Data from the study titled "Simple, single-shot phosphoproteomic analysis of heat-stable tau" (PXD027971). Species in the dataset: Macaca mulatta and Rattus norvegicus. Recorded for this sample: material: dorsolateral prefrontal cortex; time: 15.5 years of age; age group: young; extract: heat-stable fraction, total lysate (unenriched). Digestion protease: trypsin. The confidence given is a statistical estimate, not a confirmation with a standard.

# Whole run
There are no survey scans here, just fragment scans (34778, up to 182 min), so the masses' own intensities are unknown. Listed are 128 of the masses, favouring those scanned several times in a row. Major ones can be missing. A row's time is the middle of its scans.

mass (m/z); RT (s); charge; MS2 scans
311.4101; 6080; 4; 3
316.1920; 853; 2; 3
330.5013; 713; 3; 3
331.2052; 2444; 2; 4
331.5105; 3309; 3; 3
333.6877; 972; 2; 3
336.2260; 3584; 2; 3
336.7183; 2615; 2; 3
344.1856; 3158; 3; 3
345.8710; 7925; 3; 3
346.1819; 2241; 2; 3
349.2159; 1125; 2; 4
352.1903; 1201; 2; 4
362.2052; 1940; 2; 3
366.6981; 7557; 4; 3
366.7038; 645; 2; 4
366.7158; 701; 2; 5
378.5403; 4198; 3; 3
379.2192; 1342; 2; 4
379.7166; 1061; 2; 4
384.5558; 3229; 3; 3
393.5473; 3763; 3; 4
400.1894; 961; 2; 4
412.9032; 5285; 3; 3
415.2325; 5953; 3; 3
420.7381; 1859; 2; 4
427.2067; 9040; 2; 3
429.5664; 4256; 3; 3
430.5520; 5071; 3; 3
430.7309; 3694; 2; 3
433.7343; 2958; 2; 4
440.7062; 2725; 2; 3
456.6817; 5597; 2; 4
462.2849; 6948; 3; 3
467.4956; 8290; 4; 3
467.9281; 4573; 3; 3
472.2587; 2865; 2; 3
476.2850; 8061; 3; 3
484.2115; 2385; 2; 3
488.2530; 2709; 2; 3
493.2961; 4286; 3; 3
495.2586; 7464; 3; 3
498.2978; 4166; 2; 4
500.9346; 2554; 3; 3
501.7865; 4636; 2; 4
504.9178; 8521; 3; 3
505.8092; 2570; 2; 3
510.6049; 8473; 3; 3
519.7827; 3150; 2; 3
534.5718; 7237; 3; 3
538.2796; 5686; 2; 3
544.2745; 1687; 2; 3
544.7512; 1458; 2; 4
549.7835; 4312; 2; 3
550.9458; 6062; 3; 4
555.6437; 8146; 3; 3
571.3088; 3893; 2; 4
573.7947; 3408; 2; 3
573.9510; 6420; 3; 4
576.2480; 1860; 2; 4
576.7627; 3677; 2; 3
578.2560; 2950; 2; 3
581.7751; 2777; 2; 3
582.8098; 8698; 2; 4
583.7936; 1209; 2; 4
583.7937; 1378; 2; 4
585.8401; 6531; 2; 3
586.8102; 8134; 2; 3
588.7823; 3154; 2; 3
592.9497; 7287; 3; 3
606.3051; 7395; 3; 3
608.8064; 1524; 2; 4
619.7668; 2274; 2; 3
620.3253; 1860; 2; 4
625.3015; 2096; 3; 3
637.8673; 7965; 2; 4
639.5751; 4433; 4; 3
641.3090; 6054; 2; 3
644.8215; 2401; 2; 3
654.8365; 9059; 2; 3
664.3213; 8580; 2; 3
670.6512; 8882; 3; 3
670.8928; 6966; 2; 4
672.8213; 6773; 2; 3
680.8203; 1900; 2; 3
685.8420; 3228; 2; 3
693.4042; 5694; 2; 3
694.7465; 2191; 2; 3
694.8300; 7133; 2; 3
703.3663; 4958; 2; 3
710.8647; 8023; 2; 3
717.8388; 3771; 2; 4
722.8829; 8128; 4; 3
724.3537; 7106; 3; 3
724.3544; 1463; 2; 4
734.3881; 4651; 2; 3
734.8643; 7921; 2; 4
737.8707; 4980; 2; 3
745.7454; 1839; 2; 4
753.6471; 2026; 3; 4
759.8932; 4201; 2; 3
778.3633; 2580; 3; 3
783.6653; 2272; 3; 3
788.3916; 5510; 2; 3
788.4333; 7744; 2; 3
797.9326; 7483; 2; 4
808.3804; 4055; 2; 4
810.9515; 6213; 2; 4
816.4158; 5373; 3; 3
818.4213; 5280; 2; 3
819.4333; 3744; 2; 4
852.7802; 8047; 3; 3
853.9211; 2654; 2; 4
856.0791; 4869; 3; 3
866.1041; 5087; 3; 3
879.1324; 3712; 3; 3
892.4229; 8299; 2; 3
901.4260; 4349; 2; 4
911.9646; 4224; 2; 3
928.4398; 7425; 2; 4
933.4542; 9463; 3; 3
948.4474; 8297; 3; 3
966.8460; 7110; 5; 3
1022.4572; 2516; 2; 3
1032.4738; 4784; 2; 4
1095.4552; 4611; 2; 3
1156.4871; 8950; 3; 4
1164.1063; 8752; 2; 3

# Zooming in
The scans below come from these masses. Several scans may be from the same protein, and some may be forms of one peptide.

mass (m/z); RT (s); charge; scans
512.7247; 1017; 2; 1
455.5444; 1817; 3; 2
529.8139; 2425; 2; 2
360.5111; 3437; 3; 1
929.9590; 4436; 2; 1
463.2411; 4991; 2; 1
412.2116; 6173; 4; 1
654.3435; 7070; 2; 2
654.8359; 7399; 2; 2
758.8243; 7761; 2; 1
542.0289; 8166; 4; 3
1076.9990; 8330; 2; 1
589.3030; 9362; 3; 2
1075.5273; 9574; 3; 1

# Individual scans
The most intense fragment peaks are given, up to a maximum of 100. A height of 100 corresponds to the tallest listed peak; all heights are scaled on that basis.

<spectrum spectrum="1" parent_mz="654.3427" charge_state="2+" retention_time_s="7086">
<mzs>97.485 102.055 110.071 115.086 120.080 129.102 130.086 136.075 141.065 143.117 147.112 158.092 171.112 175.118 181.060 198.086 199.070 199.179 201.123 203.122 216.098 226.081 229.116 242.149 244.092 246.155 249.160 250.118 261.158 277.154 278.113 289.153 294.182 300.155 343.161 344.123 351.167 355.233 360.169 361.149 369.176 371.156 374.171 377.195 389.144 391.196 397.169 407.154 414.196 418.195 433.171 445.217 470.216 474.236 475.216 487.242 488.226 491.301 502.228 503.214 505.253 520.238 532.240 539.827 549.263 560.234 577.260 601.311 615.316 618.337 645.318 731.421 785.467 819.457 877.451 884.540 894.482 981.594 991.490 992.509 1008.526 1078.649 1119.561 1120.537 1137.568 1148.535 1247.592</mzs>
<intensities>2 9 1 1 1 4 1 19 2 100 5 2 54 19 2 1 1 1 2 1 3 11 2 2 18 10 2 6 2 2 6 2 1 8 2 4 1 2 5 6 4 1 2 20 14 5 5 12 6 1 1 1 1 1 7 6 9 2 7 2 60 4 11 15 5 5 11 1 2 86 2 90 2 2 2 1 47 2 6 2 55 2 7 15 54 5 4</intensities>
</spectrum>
Proposed peptides: {"AVENYLIQMAR": "confident, 99%"}
Protein: Programmed cell death protein 5 (PDCD5, F6S8R2)
Ions assigned: 102.055 [Imm-E], 136.075 [Imm-Y], 143.117 [a2], 158.092 [y1-NH3], 171.112 [b2], 175.118 [y1], 201.123 [int(VE-CO)], 216.098 [int(EN-CO)], 226.081 [int(EN-H2O)], 229.116 [int(VE)], 242.149 [int(IQ)], 244.092 [int(EN)], 246.155 [y2], 249.160 [int(YL-CO)], 250.118 [int(NY-CO)], 277.154 [int(YL)], 278.113 [int(NY)], 300.155 [b3], 343.161 [int(VEN)], 355.233 [int(LIQ)], 360.169 [y3-NH3], 377.195 [y3], 389.144 [int(ENY-H2O)], 391.196 [int(NYL)], 397.169 [b4-NH3], 407.154 [int(ENY)], 414.196 [b4], 487.242 [y4-H2O], 488.226 [y4-NH3], 505.253 [y4], 520.238 [int(ENYL)], 549.263 [a5], 560.234 [b5-NH3], 577.260 [b5], 601.311 [y5-NH3], 618.337 [y5], 731.421 [y6], 877.451 [y7-NH3], 894.482 [y7], 991.490 [y8-NH3], 1008.526 [y8], 1119.561 [y9-H2O], 1120.537 [y9-NH3], 1137.568 [y9]

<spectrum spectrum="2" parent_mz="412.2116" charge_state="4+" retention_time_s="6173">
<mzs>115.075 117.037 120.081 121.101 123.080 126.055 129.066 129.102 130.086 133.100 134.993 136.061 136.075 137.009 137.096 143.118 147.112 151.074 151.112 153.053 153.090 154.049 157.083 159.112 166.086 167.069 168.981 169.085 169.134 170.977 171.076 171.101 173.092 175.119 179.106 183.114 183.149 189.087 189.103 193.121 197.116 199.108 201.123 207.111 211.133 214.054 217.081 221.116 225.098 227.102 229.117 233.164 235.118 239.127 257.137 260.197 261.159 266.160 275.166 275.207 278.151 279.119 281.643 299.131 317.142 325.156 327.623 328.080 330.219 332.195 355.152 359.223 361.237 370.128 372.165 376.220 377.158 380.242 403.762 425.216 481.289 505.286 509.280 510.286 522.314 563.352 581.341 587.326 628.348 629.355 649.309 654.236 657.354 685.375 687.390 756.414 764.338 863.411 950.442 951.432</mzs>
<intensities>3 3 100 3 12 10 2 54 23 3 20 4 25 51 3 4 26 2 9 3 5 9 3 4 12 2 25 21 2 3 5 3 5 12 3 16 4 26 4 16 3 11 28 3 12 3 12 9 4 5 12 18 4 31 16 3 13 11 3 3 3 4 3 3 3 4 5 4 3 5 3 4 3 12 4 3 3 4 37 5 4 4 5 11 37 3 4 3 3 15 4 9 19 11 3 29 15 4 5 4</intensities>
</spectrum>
Proposed peptides: {"IDPEKLSVDSHFMK": "confident, 99%"}
Protein: Acyl carrier protein (EGK_12602, G7NQ15)
Ions assigned: 120.081 [Imm-F], 129.102 [y1-H2O], 130.086 [y1-NH3], 147.112 [y1], 201.123 [a2], 229.117 [b2], 278.151 [y2], 281.643 [y4^2], 325.156 [y5^2], 372.165 [int(SHF)], 425.216 [y3], 649.309 [y5], 764.338 [y6], 863.411 [y7], 950.442 [y8]

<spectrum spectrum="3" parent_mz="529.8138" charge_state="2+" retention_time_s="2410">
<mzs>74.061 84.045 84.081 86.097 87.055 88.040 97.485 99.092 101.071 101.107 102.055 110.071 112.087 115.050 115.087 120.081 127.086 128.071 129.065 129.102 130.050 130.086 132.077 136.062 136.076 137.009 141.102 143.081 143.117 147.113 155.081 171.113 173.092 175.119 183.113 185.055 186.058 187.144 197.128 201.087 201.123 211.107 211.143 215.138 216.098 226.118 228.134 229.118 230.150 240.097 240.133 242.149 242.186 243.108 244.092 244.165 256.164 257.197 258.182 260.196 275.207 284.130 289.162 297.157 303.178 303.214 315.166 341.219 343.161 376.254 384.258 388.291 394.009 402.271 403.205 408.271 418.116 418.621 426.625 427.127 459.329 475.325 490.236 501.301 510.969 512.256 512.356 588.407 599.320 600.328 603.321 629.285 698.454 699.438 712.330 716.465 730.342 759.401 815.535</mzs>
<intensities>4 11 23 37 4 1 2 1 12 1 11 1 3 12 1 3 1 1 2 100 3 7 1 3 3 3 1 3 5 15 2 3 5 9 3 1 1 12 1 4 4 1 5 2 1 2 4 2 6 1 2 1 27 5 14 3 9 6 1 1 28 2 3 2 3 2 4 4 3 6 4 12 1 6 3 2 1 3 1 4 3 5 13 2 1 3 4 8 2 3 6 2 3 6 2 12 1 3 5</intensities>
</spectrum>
Proposed peptides: {"GEGGAVLSLKK": "fairly confident, 90%", "GGEGAVLSLKK": "doubtful, 10%"}
The peaks leave doubt about the order of one residue pair.
Protein: Eva-1 homolog A, regulator of programmed cell death (Eva1a, A0A8I6GHW1, Rattus norvegicus)
Ions assigned (top candidate): 84.045 [Imm-E-H2O], 84.081 [Imm-K-NH3], 86.097 [Imm-L/I], 101.107 [Imm-K], 102.055 [Imm-E], 129.102 [y1-H2O], 130.086 [y1-NH3], 147.113 [y1], 216.098 [a3], 228.134 [int(GAV)], 244.092 [b3], 257.197 [y2-H2O], 258.182 [y2-NH3], 275.207 [y2], 341.219 [int(GAVL)], 388.291 [y3], 408.271 [y8^2], 475.325 [y4], 501.301 [y10^2], 588.407 [y5], 815.535 [y8]

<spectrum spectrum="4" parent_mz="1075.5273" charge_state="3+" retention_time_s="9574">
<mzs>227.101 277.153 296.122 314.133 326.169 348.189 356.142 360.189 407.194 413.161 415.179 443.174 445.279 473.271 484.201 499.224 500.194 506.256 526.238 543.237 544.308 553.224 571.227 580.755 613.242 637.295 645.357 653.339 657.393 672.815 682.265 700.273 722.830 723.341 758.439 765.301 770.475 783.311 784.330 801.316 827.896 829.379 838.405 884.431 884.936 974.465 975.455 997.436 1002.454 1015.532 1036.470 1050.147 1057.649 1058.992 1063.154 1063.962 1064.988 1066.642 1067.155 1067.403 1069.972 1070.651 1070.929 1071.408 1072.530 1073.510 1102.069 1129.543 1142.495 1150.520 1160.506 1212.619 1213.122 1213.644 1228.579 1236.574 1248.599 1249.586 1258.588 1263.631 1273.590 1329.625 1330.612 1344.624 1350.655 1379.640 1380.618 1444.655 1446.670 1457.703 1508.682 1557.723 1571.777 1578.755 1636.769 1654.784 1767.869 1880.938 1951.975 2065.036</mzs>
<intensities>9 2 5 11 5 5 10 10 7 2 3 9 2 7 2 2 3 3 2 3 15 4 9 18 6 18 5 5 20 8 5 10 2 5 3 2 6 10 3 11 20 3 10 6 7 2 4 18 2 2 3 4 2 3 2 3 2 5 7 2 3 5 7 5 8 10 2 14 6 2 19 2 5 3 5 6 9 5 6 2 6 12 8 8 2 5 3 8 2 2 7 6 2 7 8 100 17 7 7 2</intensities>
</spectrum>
Proposed peptides: {"SPEEGAETPVYLALLPLDAEGPHGQFVMEK": "leaning, 80%", "PSEEGAETPVYLALLPLDAEGPHGQFVMEK": "doubtful, 20%"}
The peaks leave doubt about the order of one residue pair.
Protein: Carbonyl reductase (NADPH) (EGK_13265, A0A8J8XFZ1), if the peptide is right
Ions assigned (top candidate): 227.101 [int(PE)], 277.153 [int(YL)], 296.122 [b3-H2O], 314.133 [b3], 326.169 [int(PLD)], 348.189 [int(YLA)], 356.142 [int(PEE)], 360.189 [int(PVY)], 407.194 [y3], 413.161 [int(PEEG)], 415.179 [a4], 443.174 [b4], 473.271 [int(PVYL)], 484.201 [int(PEEGA)], 500.194 [b5], 506.256 [y4], 543.237 [a6], 544.308 [int(PVYLA)], 553.224 [b6-H2O], 571.227 [b6], 613.242 [int(PEEGAE)], 653.339 [y5], 657.393 [int(PVYLAL)], 682.265 [b7-H2O], 700.273 [b7], 722.830 [y13^2], 783.311 [b8-H2O], 801.316 [b8], 827.896 [y15^2], 838.405 [y7], 884.431 [y16^2], 884.936 [y16^2 iso1], 975.455 [y8], 997.436 [b10], 1072.530 [y9], 1129.543 [y10], 1142.495 [b11-H2O], 1160.506 [b11], 1212.619 [y22^2], 1213.122 [y22^2 iso1], 1258.588 [y11], 1273.590 [b12], 1329.625 [y12], 1344.624 [b13], 1444.655 [y13], 1457.703 [b14], 1557.723 [y14], 1636.769 [y15-H2O], 1654.784 [y15], 1767.869 [y16], 1880.938 [y17], 1951.975 [y18], 2065.036 [y19]

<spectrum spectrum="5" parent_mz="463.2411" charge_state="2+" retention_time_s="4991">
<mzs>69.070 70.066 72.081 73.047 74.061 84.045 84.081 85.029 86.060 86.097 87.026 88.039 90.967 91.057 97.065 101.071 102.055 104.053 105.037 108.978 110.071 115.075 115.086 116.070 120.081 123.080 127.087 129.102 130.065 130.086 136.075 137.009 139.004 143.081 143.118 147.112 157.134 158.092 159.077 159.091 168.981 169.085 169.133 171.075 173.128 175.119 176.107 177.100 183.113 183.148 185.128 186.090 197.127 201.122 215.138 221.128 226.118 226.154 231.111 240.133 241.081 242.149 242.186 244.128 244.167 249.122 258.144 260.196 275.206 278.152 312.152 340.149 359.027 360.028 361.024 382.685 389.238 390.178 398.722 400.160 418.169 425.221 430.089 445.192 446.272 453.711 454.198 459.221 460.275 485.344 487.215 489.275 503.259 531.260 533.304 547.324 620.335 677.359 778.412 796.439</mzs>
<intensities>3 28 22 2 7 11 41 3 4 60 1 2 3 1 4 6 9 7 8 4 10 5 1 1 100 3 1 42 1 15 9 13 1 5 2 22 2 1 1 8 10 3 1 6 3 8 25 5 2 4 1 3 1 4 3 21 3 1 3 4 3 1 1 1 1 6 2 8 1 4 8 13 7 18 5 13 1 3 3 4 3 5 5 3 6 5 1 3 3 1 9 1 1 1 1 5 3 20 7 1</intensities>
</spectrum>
Proposed peptides: {"FTGSSWIK": "confident, 99%"}
Protein: Protein kinase C-binding protein NELL2 (Nell2, Q62918, Rattus norvegicus)
Ions assigned: 74.061 [Imm-T], 84.081 [Imm-K-NH3], 86.097 [Imm-L/I], 120.081 [Imm-F], 129.102 [y1-H2O], 130.086 [y1-NH3], 147.112 [y1], 159.091 [Imm-W], 221.128 [a2], 231.111 [b2-H2O], 242.186 [y2-H2O], 249.122 [b2], 260.196 [y2], 278.152 [a3], 418.169 [int(GSSW)], 446.272 [y3], 533.304 [y4], 620.335 [y5], 677.359 [y6], 778.412 [y7]

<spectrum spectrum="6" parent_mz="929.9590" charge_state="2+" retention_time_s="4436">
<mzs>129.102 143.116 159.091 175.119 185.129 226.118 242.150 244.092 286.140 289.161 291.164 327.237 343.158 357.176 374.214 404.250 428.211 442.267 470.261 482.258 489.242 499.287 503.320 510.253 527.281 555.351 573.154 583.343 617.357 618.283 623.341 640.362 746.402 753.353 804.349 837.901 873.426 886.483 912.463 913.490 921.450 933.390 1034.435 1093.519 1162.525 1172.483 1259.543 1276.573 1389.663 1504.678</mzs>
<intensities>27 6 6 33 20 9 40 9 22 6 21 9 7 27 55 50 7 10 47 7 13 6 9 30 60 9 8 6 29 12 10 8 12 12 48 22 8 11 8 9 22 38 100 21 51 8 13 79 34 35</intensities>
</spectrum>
Proposed peptides: {"LAGLDINKTEGEEDAQR": "confident, 99%"}
Protein: cAMP-dependent protein kinase inhibitor (EGK_19061, A0A8J8XFU5)
Ions assigned: 175.119 [y1], 185.129 [b2], 242.150 [b3], 286.140 [int(GLD)], 343.158 [int(DIN)], 357.176 [int(AGLD)], 374.214 [y3], 442.267 [a5], 470.261 [b5], 489.242 [y4], 555.351 [a6], 583.343 [b6], 618.283 [y5], 804.349 [y7], 837.901 [y15^2], 873.426 [y16^2], 921.450 [parent-NH3^2], 933.390 [y8], 1034.435 [y9], 1162.525 [y10], 1259.543 [y11-NH3], 1276.573 [y11], 1389.663 [y12], 1504.678 [y13]

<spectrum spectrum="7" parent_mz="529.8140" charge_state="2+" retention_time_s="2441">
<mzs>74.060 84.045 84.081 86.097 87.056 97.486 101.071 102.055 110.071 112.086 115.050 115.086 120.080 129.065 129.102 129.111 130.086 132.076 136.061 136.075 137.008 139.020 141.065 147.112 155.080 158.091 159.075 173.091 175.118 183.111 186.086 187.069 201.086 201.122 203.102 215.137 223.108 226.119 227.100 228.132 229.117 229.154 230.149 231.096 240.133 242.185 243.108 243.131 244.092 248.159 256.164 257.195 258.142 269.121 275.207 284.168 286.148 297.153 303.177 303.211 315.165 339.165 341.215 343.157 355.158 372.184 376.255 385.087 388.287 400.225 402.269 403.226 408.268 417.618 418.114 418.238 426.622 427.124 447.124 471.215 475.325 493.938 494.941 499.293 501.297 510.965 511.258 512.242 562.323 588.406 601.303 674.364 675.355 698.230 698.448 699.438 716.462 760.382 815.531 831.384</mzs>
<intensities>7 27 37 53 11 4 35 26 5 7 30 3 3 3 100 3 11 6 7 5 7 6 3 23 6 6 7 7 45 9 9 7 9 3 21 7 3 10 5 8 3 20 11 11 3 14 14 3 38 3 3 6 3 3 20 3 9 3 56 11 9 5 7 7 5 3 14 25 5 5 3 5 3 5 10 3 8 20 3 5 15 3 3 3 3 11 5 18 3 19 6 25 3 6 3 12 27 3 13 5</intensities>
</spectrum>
Same precursor as scan 3. Recurring here: that scan's y1, y2, y3, y4, y5, y8, y8^2 and y10^2.
Proposed peptides: {"GEGGAVLSLKK": "confident, 99%"}
Protein: Eva-1 homolog A, regulator of programmed cell death (Eva1a, A0A8I6GHW1, Rattus norvegicus)
Ions assigned: 84.045 [Imm-E-H2O], 84.081 [Imm-K-NH3], 86.097 [Imm-L/I], 102.055 [Imm-E], 129.102 [y1-H2O], 130.086 [y1-NH3], 147.112 [y1], 159.075 [a2], 187.069 [b2], 244.092 [b3], 257.195 [y2-H2O], 275.207 [y2], 388.287 [y3], 408.268 [y8^2], 471.215 [b6], 475.325 [y4], 501.297 [y10^2], 588.406 [y5], 815.531 [y8]

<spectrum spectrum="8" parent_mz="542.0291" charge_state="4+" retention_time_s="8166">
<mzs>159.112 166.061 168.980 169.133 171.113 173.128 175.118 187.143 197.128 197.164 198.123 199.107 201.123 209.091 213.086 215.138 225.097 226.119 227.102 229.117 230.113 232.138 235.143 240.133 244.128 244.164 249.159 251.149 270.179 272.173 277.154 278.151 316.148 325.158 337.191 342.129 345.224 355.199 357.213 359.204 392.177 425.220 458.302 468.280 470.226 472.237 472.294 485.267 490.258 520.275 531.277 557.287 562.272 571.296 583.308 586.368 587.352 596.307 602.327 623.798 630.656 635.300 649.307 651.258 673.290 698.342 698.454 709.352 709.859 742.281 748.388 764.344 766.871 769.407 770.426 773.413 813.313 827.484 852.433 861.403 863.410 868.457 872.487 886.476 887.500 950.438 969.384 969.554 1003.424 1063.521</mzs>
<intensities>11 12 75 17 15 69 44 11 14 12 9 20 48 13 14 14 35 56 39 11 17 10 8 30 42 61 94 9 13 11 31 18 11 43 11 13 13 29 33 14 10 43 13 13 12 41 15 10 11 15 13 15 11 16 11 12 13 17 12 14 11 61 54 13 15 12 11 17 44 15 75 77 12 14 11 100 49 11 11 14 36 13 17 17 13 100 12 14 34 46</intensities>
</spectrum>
Relative to scan 2, this peptide measures about 519.27 Da heavier. Recurring here: that scan's y2, y3, y5, y5^2, y6, y7 and y8. Moved by the same mass: that scan's b2 to 748.388 (b6 here).
Proposed peptides: {"LYDKIDPEKLSVDSHFMK": "confident, 99%"}
Protein: Acyl carrier protein (EGK_12602, G7NQ15)
Ions assigned: 249.159 [a2], 277.154 [b2], 278.151 [y2], 325.158 [y5^2], 342.129 [int(DPE)], 355.199 [int(PEK)], 357.213 [int(DKI)], 392.177 [b3], 425.220 [y3], 468.280 [int(PEKL)], 470.226 [int(DPEK)], 472.237 [int(DKID)], 520.275 [b4], 562.272 [y4], 596.307 [y10^2], 649.307 [y5], 709.352 [y12^2], 748.388 [b6], 764.344 [y6], 766.871 [y13^2], 863.410 [y7], 950.438 [y8], 1063.521 [y9]

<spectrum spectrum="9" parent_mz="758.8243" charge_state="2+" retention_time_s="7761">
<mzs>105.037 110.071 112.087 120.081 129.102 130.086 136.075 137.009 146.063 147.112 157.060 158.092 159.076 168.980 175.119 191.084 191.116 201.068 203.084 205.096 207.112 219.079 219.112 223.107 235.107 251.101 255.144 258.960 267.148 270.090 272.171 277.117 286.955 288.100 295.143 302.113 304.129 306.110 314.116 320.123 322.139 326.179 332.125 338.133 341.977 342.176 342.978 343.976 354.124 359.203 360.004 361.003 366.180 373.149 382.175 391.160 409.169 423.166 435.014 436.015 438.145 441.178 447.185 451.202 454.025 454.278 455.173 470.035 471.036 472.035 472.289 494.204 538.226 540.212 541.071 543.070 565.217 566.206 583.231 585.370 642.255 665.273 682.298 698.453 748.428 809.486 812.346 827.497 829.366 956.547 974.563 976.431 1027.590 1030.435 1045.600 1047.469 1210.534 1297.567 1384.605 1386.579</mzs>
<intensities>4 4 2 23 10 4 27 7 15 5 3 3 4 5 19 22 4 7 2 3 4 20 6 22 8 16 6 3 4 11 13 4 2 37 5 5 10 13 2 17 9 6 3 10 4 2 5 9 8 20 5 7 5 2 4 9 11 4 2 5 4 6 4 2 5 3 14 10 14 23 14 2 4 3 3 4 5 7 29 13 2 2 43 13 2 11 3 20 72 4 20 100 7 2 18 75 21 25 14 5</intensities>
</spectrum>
Proposed peptides: not identified

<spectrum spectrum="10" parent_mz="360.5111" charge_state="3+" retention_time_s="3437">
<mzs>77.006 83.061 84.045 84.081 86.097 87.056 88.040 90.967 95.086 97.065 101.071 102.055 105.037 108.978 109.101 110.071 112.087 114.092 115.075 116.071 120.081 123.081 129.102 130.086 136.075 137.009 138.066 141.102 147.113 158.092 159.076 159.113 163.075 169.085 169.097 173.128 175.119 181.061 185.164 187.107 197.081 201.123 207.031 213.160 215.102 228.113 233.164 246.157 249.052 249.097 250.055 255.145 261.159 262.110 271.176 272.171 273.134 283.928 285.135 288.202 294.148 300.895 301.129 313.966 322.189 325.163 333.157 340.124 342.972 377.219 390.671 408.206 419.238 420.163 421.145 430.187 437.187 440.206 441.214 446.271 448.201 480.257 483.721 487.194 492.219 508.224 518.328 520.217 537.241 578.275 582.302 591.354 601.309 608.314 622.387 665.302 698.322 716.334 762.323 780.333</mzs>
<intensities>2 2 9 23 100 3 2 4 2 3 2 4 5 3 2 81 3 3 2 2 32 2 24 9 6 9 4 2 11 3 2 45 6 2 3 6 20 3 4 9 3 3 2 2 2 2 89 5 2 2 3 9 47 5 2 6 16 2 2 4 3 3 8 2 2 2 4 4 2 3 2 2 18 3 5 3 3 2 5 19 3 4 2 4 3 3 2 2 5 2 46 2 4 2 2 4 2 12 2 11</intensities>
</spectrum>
Proposed peptides: {"LSVDSHFM[Oxidation]K": "confident, 99%"}
Protein: Acyl carrier protein (EGK_12602, G7NQ15)
Ions assigned: 84.081 [Imm-K-NH3], 86.097 [Imm-L/I], 88.040 [Imm-D], 110.071 [Imm-H], 120.081 [Imm-F], 129.102 [y1-H2O], 130.086 [y1-NH3], 147.113 [y1], 173.128 [a2], 201.123 [b2], 294.148 [y2], 333.157 [y5^2], 340.124 [int(DSH)], 377.219 [y3-CH4SO], 390.671 [y6^2], 408.206 [y7-CH4SO^2], 440.206 [y7^2], 441.214 [y3], 483.721 [y8^2], 487.194 [int(DSHF)], 578.275 [y4], 601.309 [y5-CH4SO], 665.302 [y5], 716.334 [y6-CH4SO], 762.323 [y6-H2O], 780.333 [y6]

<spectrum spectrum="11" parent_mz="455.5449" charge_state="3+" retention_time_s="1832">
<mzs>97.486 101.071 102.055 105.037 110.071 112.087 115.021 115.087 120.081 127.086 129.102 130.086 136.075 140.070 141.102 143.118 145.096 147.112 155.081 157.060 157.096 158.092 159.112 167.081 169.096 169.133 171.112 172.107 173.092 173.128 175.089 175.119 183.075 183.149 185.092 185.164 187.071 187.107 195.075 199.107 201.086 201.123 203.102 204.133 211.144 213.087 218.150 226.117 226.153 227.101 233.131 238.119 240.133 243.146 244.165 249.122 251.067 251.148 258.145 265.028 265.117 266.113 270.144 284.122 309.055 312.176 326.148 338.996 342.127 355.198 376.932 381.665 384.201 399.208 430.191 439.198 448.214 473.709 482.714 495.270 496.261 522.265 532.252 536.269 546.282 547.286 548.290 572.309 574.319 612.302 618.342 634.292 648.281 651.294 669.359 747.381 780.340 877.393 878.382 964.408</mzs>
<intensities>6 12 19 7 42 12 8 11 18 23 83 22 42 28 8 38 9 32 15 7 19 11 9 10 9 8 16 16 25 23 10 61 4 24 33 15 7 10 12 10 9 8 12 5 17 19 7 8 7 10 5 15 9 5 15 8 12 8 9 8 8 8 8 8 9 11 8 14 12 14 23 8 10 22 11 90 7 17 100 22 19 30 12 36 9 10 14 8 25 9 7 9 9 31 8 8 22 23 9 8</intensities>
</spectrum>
Proposed peptides: {"ETAVSPEDHSHR": "confident, 99%"}
Protein: SPARC-like protein 1 (SPARCL1, F6R2E7)
Ions assigned: 102.055 [a1], 110.071 [Imm-H], 112.087 [Imm-R-NH3], 158.092 [y1-NH3], 175.119 [y1], 203.102 [a2], 213.087 [b2-H2O], 240.133 [int(AVS-H2O)], 258.145 [int(AVS)], 284.122 [b3-H2O], 312.176 [y2], 326.148 [y5^2], 342.127 [int(PED)], 355.198 [int(AVSP)], 381.665 [y6-H2O^2], 399.208 [y3], 430.191 [y7-H2O^2], 439.198 [y7^2], 473.709 [y8-H2O^2], 482.714 [y8^2], 532.252 [y9^2], 536.269 [y4], 651.294 [y5], 780.340 [y6], 877.393 [y7], 964.408 [y8]

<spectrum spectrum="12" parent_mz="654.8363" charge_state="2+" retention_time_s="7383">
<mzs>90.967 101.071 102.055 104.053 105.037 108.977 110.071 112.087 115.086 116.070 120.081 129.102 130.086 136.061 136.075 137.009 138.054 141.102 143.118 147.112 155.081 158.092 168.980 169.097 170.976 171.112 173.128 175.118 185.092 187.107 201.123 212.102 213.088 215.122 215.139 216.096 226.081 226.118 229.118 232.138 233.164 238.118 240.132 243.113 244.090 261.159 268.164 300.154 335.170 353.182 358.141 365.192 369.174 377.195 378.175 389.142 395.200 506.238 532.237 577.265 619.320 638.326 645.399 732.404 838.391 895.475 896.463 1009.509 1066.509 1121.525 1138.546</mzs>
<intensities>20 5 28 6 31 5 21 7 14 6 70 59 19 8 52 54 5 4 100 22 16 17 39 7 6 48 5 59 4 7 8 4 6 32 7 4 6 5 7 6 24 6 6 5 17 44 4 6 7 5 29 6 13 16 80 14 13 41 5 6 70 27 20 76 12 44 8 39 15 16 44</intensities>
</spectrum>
Relative to scan 1, the neutral mass is about 0.99 Da heavier. The peaks in common include scan 1's b2, b3, b5, y1 and y3. Moved by the same mass: that scan's y4 to 506.238, y5 to 619.320, y6 to 732.404, y7 to 895.475, y8 to 1009.509.
Proposed peptides: {"AVENYLIQ[Deamidated]MAR": "confident, 98%"}
Protein: Programmed cell death protein 5 (PDCD5, F6S8R2)
Ions assigned: 102.055 [Imm-E], 104.053 [Imm-M], 112.087 [Imm-R-NH3], 136.075 [Imm-Y], 143.118 [a2], 158.092 [y1-NH3], 171.112 [b2], 175.118 [y1], 201.123 [int(VE-CO)], 216.096 [int(EN-CO)], 226.081 [int(EN-H2O)], 229.118 [int(VE)], 244.090 [int(EN)], 300.154 [b3], 377.195 [y3], 506.238 [y4], 577.265 [b5], 619.320 [y5], 732.404 [y6], 895.475 [y7], 1009.509 [y8], 1121.525 [y9-NH3], 1138.546 [y9]

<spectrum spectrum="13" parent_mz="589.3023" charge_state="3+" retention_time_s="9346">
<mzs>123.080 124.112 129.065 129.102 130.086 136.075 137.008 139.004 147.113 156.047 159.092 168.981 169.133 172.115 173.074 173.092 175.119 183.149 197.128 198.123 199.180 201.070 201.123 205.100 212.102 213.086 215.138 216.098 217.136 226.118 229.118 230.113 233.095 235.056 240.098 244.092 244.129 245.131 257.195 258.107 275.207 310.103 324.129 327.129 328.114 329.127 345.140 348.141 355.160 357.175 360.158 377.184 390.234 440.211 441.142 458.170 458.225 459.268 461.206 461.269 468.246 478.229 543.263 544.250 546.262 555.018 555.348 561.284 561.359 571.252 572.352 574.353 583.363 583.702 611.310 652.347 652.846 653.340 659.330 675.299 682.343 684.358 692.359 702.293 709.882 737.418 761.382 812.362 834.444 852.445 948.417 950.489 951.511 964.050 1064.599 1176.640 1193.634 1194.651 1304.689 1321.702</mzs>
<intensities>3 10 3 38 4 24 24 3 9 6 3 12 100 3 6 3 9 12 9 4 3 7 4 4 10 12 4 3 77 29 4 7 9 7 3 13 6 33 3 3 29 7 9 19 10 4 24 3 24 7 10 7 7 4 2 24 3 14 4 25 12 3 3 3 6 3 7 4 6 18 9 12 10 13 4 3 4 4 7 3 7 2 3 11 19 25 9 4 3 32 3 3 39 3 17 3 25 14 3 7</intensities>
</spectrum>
Proposed peptides: {"LMCPQEIVDYIADKK": "confident, 99%"}
Protein: Acyl carrier protein (EGK_12602, G7NQ15)
Ions assigned: 129.102 [y1-H2O], 130.086 [y1-NH3], 136.075 [Imm-Y], 147.113 [y1], 217.136 [a2], 245.131 [b2], 257.195 [y2-H2O], 275.207 [y2], 329.127 [int(CPQ)], 348.141 [b3], 355.160 [int(PQE)], 390.234 [y3], 458.170 [int(CPQE)], 461.269 [y4], 468.246 [int(PQEI)], 574.353 [y5], 652.347 [y11-H2O^2], 652.846 [y11-H2O^2 iso1], 682.343 [int(PQEIVD)], 702.293 [b6], 709.882 [y12^2], 737.418 [y6], 761.382 [y13^2], 852.445 [y7], 951.511 [y8], 1064.599 [y9], 1193.634 [y10], 1321.702 [y11]

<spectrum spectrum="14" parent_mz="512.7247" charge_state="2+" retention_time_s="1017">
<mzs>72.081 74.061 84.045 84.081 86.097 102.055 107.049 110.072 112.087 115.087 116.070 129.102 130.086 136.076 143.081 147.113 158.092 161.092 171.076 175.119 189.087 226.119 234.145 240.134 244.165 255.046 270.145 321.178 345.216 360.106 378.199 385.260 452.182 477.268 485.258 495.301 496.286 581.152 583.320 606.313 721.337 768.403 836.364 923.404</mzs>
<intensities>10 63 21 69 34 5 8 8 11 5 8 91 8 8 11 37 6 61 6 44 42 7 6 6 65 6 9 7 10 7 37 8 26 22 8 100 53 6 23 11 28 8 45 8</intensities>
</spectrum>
Proposed peptides: {"TSDDEVGSSK": "confident, 99%"}
Protein: Aftiphilin clathrin-binding box domain-containing protein (EGK_05380, G7NA67)
Ions assigned: 72.081 [Imm-V], 74.061 [a1], 84.045 [Imm-E-H2O], 84.081 [Imm-K-NH3], 102.055 [Imm-E], 129.102 [y1-H2O], 130.086 [y1-NH3], 147.113 [y1], 161.092 [a2], 171.076 [b2-H2O], 189.087 [b2], 234.145 [y2], 321.178 [y3], 360.106 [int(DDE)], 378.199 [y4], 477.268 [y5], 606.313 [y6], 721.337 [y7], 836.364 [y8], 923.404 [y9]

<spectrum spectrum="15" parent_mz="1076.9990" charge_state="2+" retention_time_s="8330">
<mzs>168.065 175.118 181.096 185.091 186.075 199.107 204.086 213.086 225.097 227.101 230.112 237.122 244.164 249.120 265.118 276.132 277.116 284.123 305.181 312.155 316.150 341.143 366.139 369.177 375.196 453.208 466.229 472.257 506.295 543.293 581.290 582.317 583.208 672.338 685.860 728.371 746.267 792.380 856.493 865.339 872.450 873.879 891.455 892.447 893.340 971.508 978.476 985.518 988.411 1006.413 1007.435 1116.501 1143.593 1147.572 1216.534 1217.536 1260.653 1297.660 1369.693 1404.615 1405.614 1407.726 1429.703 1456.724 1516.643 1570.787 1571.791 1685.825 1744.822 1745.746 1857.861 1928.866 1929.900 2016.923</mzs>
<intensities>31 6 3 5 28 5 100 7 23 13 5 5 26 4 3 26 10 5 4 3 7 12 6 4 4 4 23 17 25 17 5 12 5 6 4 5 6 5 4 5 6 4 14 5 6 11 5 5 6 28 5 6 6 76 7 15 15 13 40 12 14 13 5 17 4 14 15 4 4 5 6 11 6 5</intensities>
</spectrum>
Proposed peptides: {"HSAGDDYFIPSQAFLEAER": "confident, 99%"}
Protein: SPARC-like protein 1 (SPARCL1, F6R2E7)
Ions assigned: 175.118 [y1], 225.097 [b2], 375.196 [y3], 583.208 [b6], 746.267 [b7], 865.339 [a8], 893.340 [b8], 988.411 [b9-H2O], 1006.413 [b9], 1147.572 [y10], 1260.653 [y11], 1407.726 [y12], 1570.787 [y13], 1571.791 [y13 iso1], 1685.825 [y14], 1857.861 [y16]

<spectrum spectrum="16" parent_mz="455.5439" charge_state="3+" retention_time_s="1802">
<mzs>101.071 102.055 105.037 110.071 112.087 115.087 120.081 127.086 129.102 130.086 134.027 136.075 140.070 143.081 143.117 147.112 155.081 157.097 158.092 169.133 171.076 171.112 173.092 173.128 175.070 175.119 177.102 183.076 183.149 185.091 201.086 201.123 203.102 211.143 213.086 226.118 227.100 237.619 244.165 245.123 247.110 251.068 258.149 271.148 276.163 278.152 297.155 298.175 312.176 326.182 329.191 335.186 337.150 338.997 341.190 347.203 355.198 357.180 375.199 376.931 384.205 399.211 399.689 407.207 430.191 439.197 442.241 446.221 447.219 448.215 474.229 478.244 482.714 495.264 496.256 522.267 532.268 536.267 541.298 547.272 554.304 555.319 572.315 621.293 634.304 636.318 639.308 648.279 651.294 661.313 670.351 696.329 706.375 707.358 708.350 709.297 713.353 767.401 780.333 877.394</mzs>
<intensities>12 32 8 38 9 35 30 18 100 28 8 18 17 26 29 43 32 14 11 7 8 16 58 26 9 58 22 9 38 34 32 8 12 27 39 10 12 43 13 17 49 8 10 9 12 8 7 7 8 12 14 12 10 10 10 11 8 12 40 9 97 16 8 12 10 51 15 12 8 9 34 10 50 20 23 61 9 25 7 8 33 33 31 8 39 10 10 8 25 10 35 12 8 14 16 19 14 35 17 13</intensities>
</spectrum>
Same precursor as scan 11. Recurring here: that scan's y2, y3, y4, y5, y6, y7, y7^2 and y8^2.
Proposed peptides: {"ETAVSPEDHSHR": "confident, 99%"}
Protein: SPARC-like protein 1 (SPARCL1, F6R2E7)
Ions assigned: 102.055 [a1], 110.071 [Imm-H], 112.087 [Imm-R-NH3], 158.092 [y1-NH3], 175.119 [y1], 203.102 [a2], 213.086 [b2-H2O], 312.176 [y2], 399.211 [y3], 430.191 [y7-H2O^2], 439.197 [y7^2], 482.714 [y8^2], 536.267 [y4], 651.294 [y5], 696.329 [b7-H2O], 780.333 [y6], 877.394 [y7]

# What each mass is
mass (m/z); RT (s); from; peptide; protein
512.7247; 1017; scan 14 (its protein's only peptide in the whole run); TSDDEVGSSK; Aftiphilin clathrin-binding box domain-containing protein (G7NA67) (rests on one peptide)
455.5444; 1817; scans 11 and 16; ETAVSPEDHSHR; SPARCL1
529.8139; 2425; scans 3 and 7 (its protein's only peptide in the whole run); GEGGAVLSLKK; Eva1a (rests on one peptide)
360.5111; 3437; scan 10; LSVDSHFM[Oxidation]K; Acyl carrier protein (G7NQ15)
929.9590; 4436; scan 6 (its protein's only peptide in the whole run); LAGLDINKTEGEEDAQR; cAMP-dependent protein kinase inhibitor (A0A8J8XFU5) (rests on one peptide)
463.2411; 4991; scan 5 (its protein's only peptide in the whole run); FTGSSWIK; Nell2 (rests on one peptide)
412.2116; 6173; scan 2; IDPEKLSVDSHFMK; Acyl carrier protein (G7NQ15)
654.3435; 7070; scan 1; AVENYLIQMAR; PDCD5
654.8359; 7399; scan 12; AVENYLIQ[Deamidated]MAR; PDCD5
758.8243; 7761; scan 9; unknown; -
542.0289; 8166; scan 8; LYDKIDPEKLSVDSHFMK; Acyl carrier protein (G7NQ15)
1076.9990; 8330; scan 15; HSAGDDYFIPSQAFLEAER; SPARCL1
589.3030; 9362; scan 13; LMCPQEIVDYIADKK; Acyl carrier protein (G7NQ15)
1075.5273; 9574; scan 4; SPEEGAETPVYLALLPLDAEGPHGQFVMEK (uncertain); Carbonyl reductase (NADPH) (A0A8J8XFZ1), if the peptide is right

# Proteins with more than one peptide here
- Scans 2, 8, 10 and 13: 4 peptides of Acyl carrier protein (EGK_12602, G7NQ15). These scans cover residues 89-106 and 138-152 of its 156 residues.
- Scans 11, 15 and 16: 2 peptides of SPARC-like protein 1 (SPARCL1, F6R2E7). These scans cover residues 55-66 and 352-370 of its 673 residues.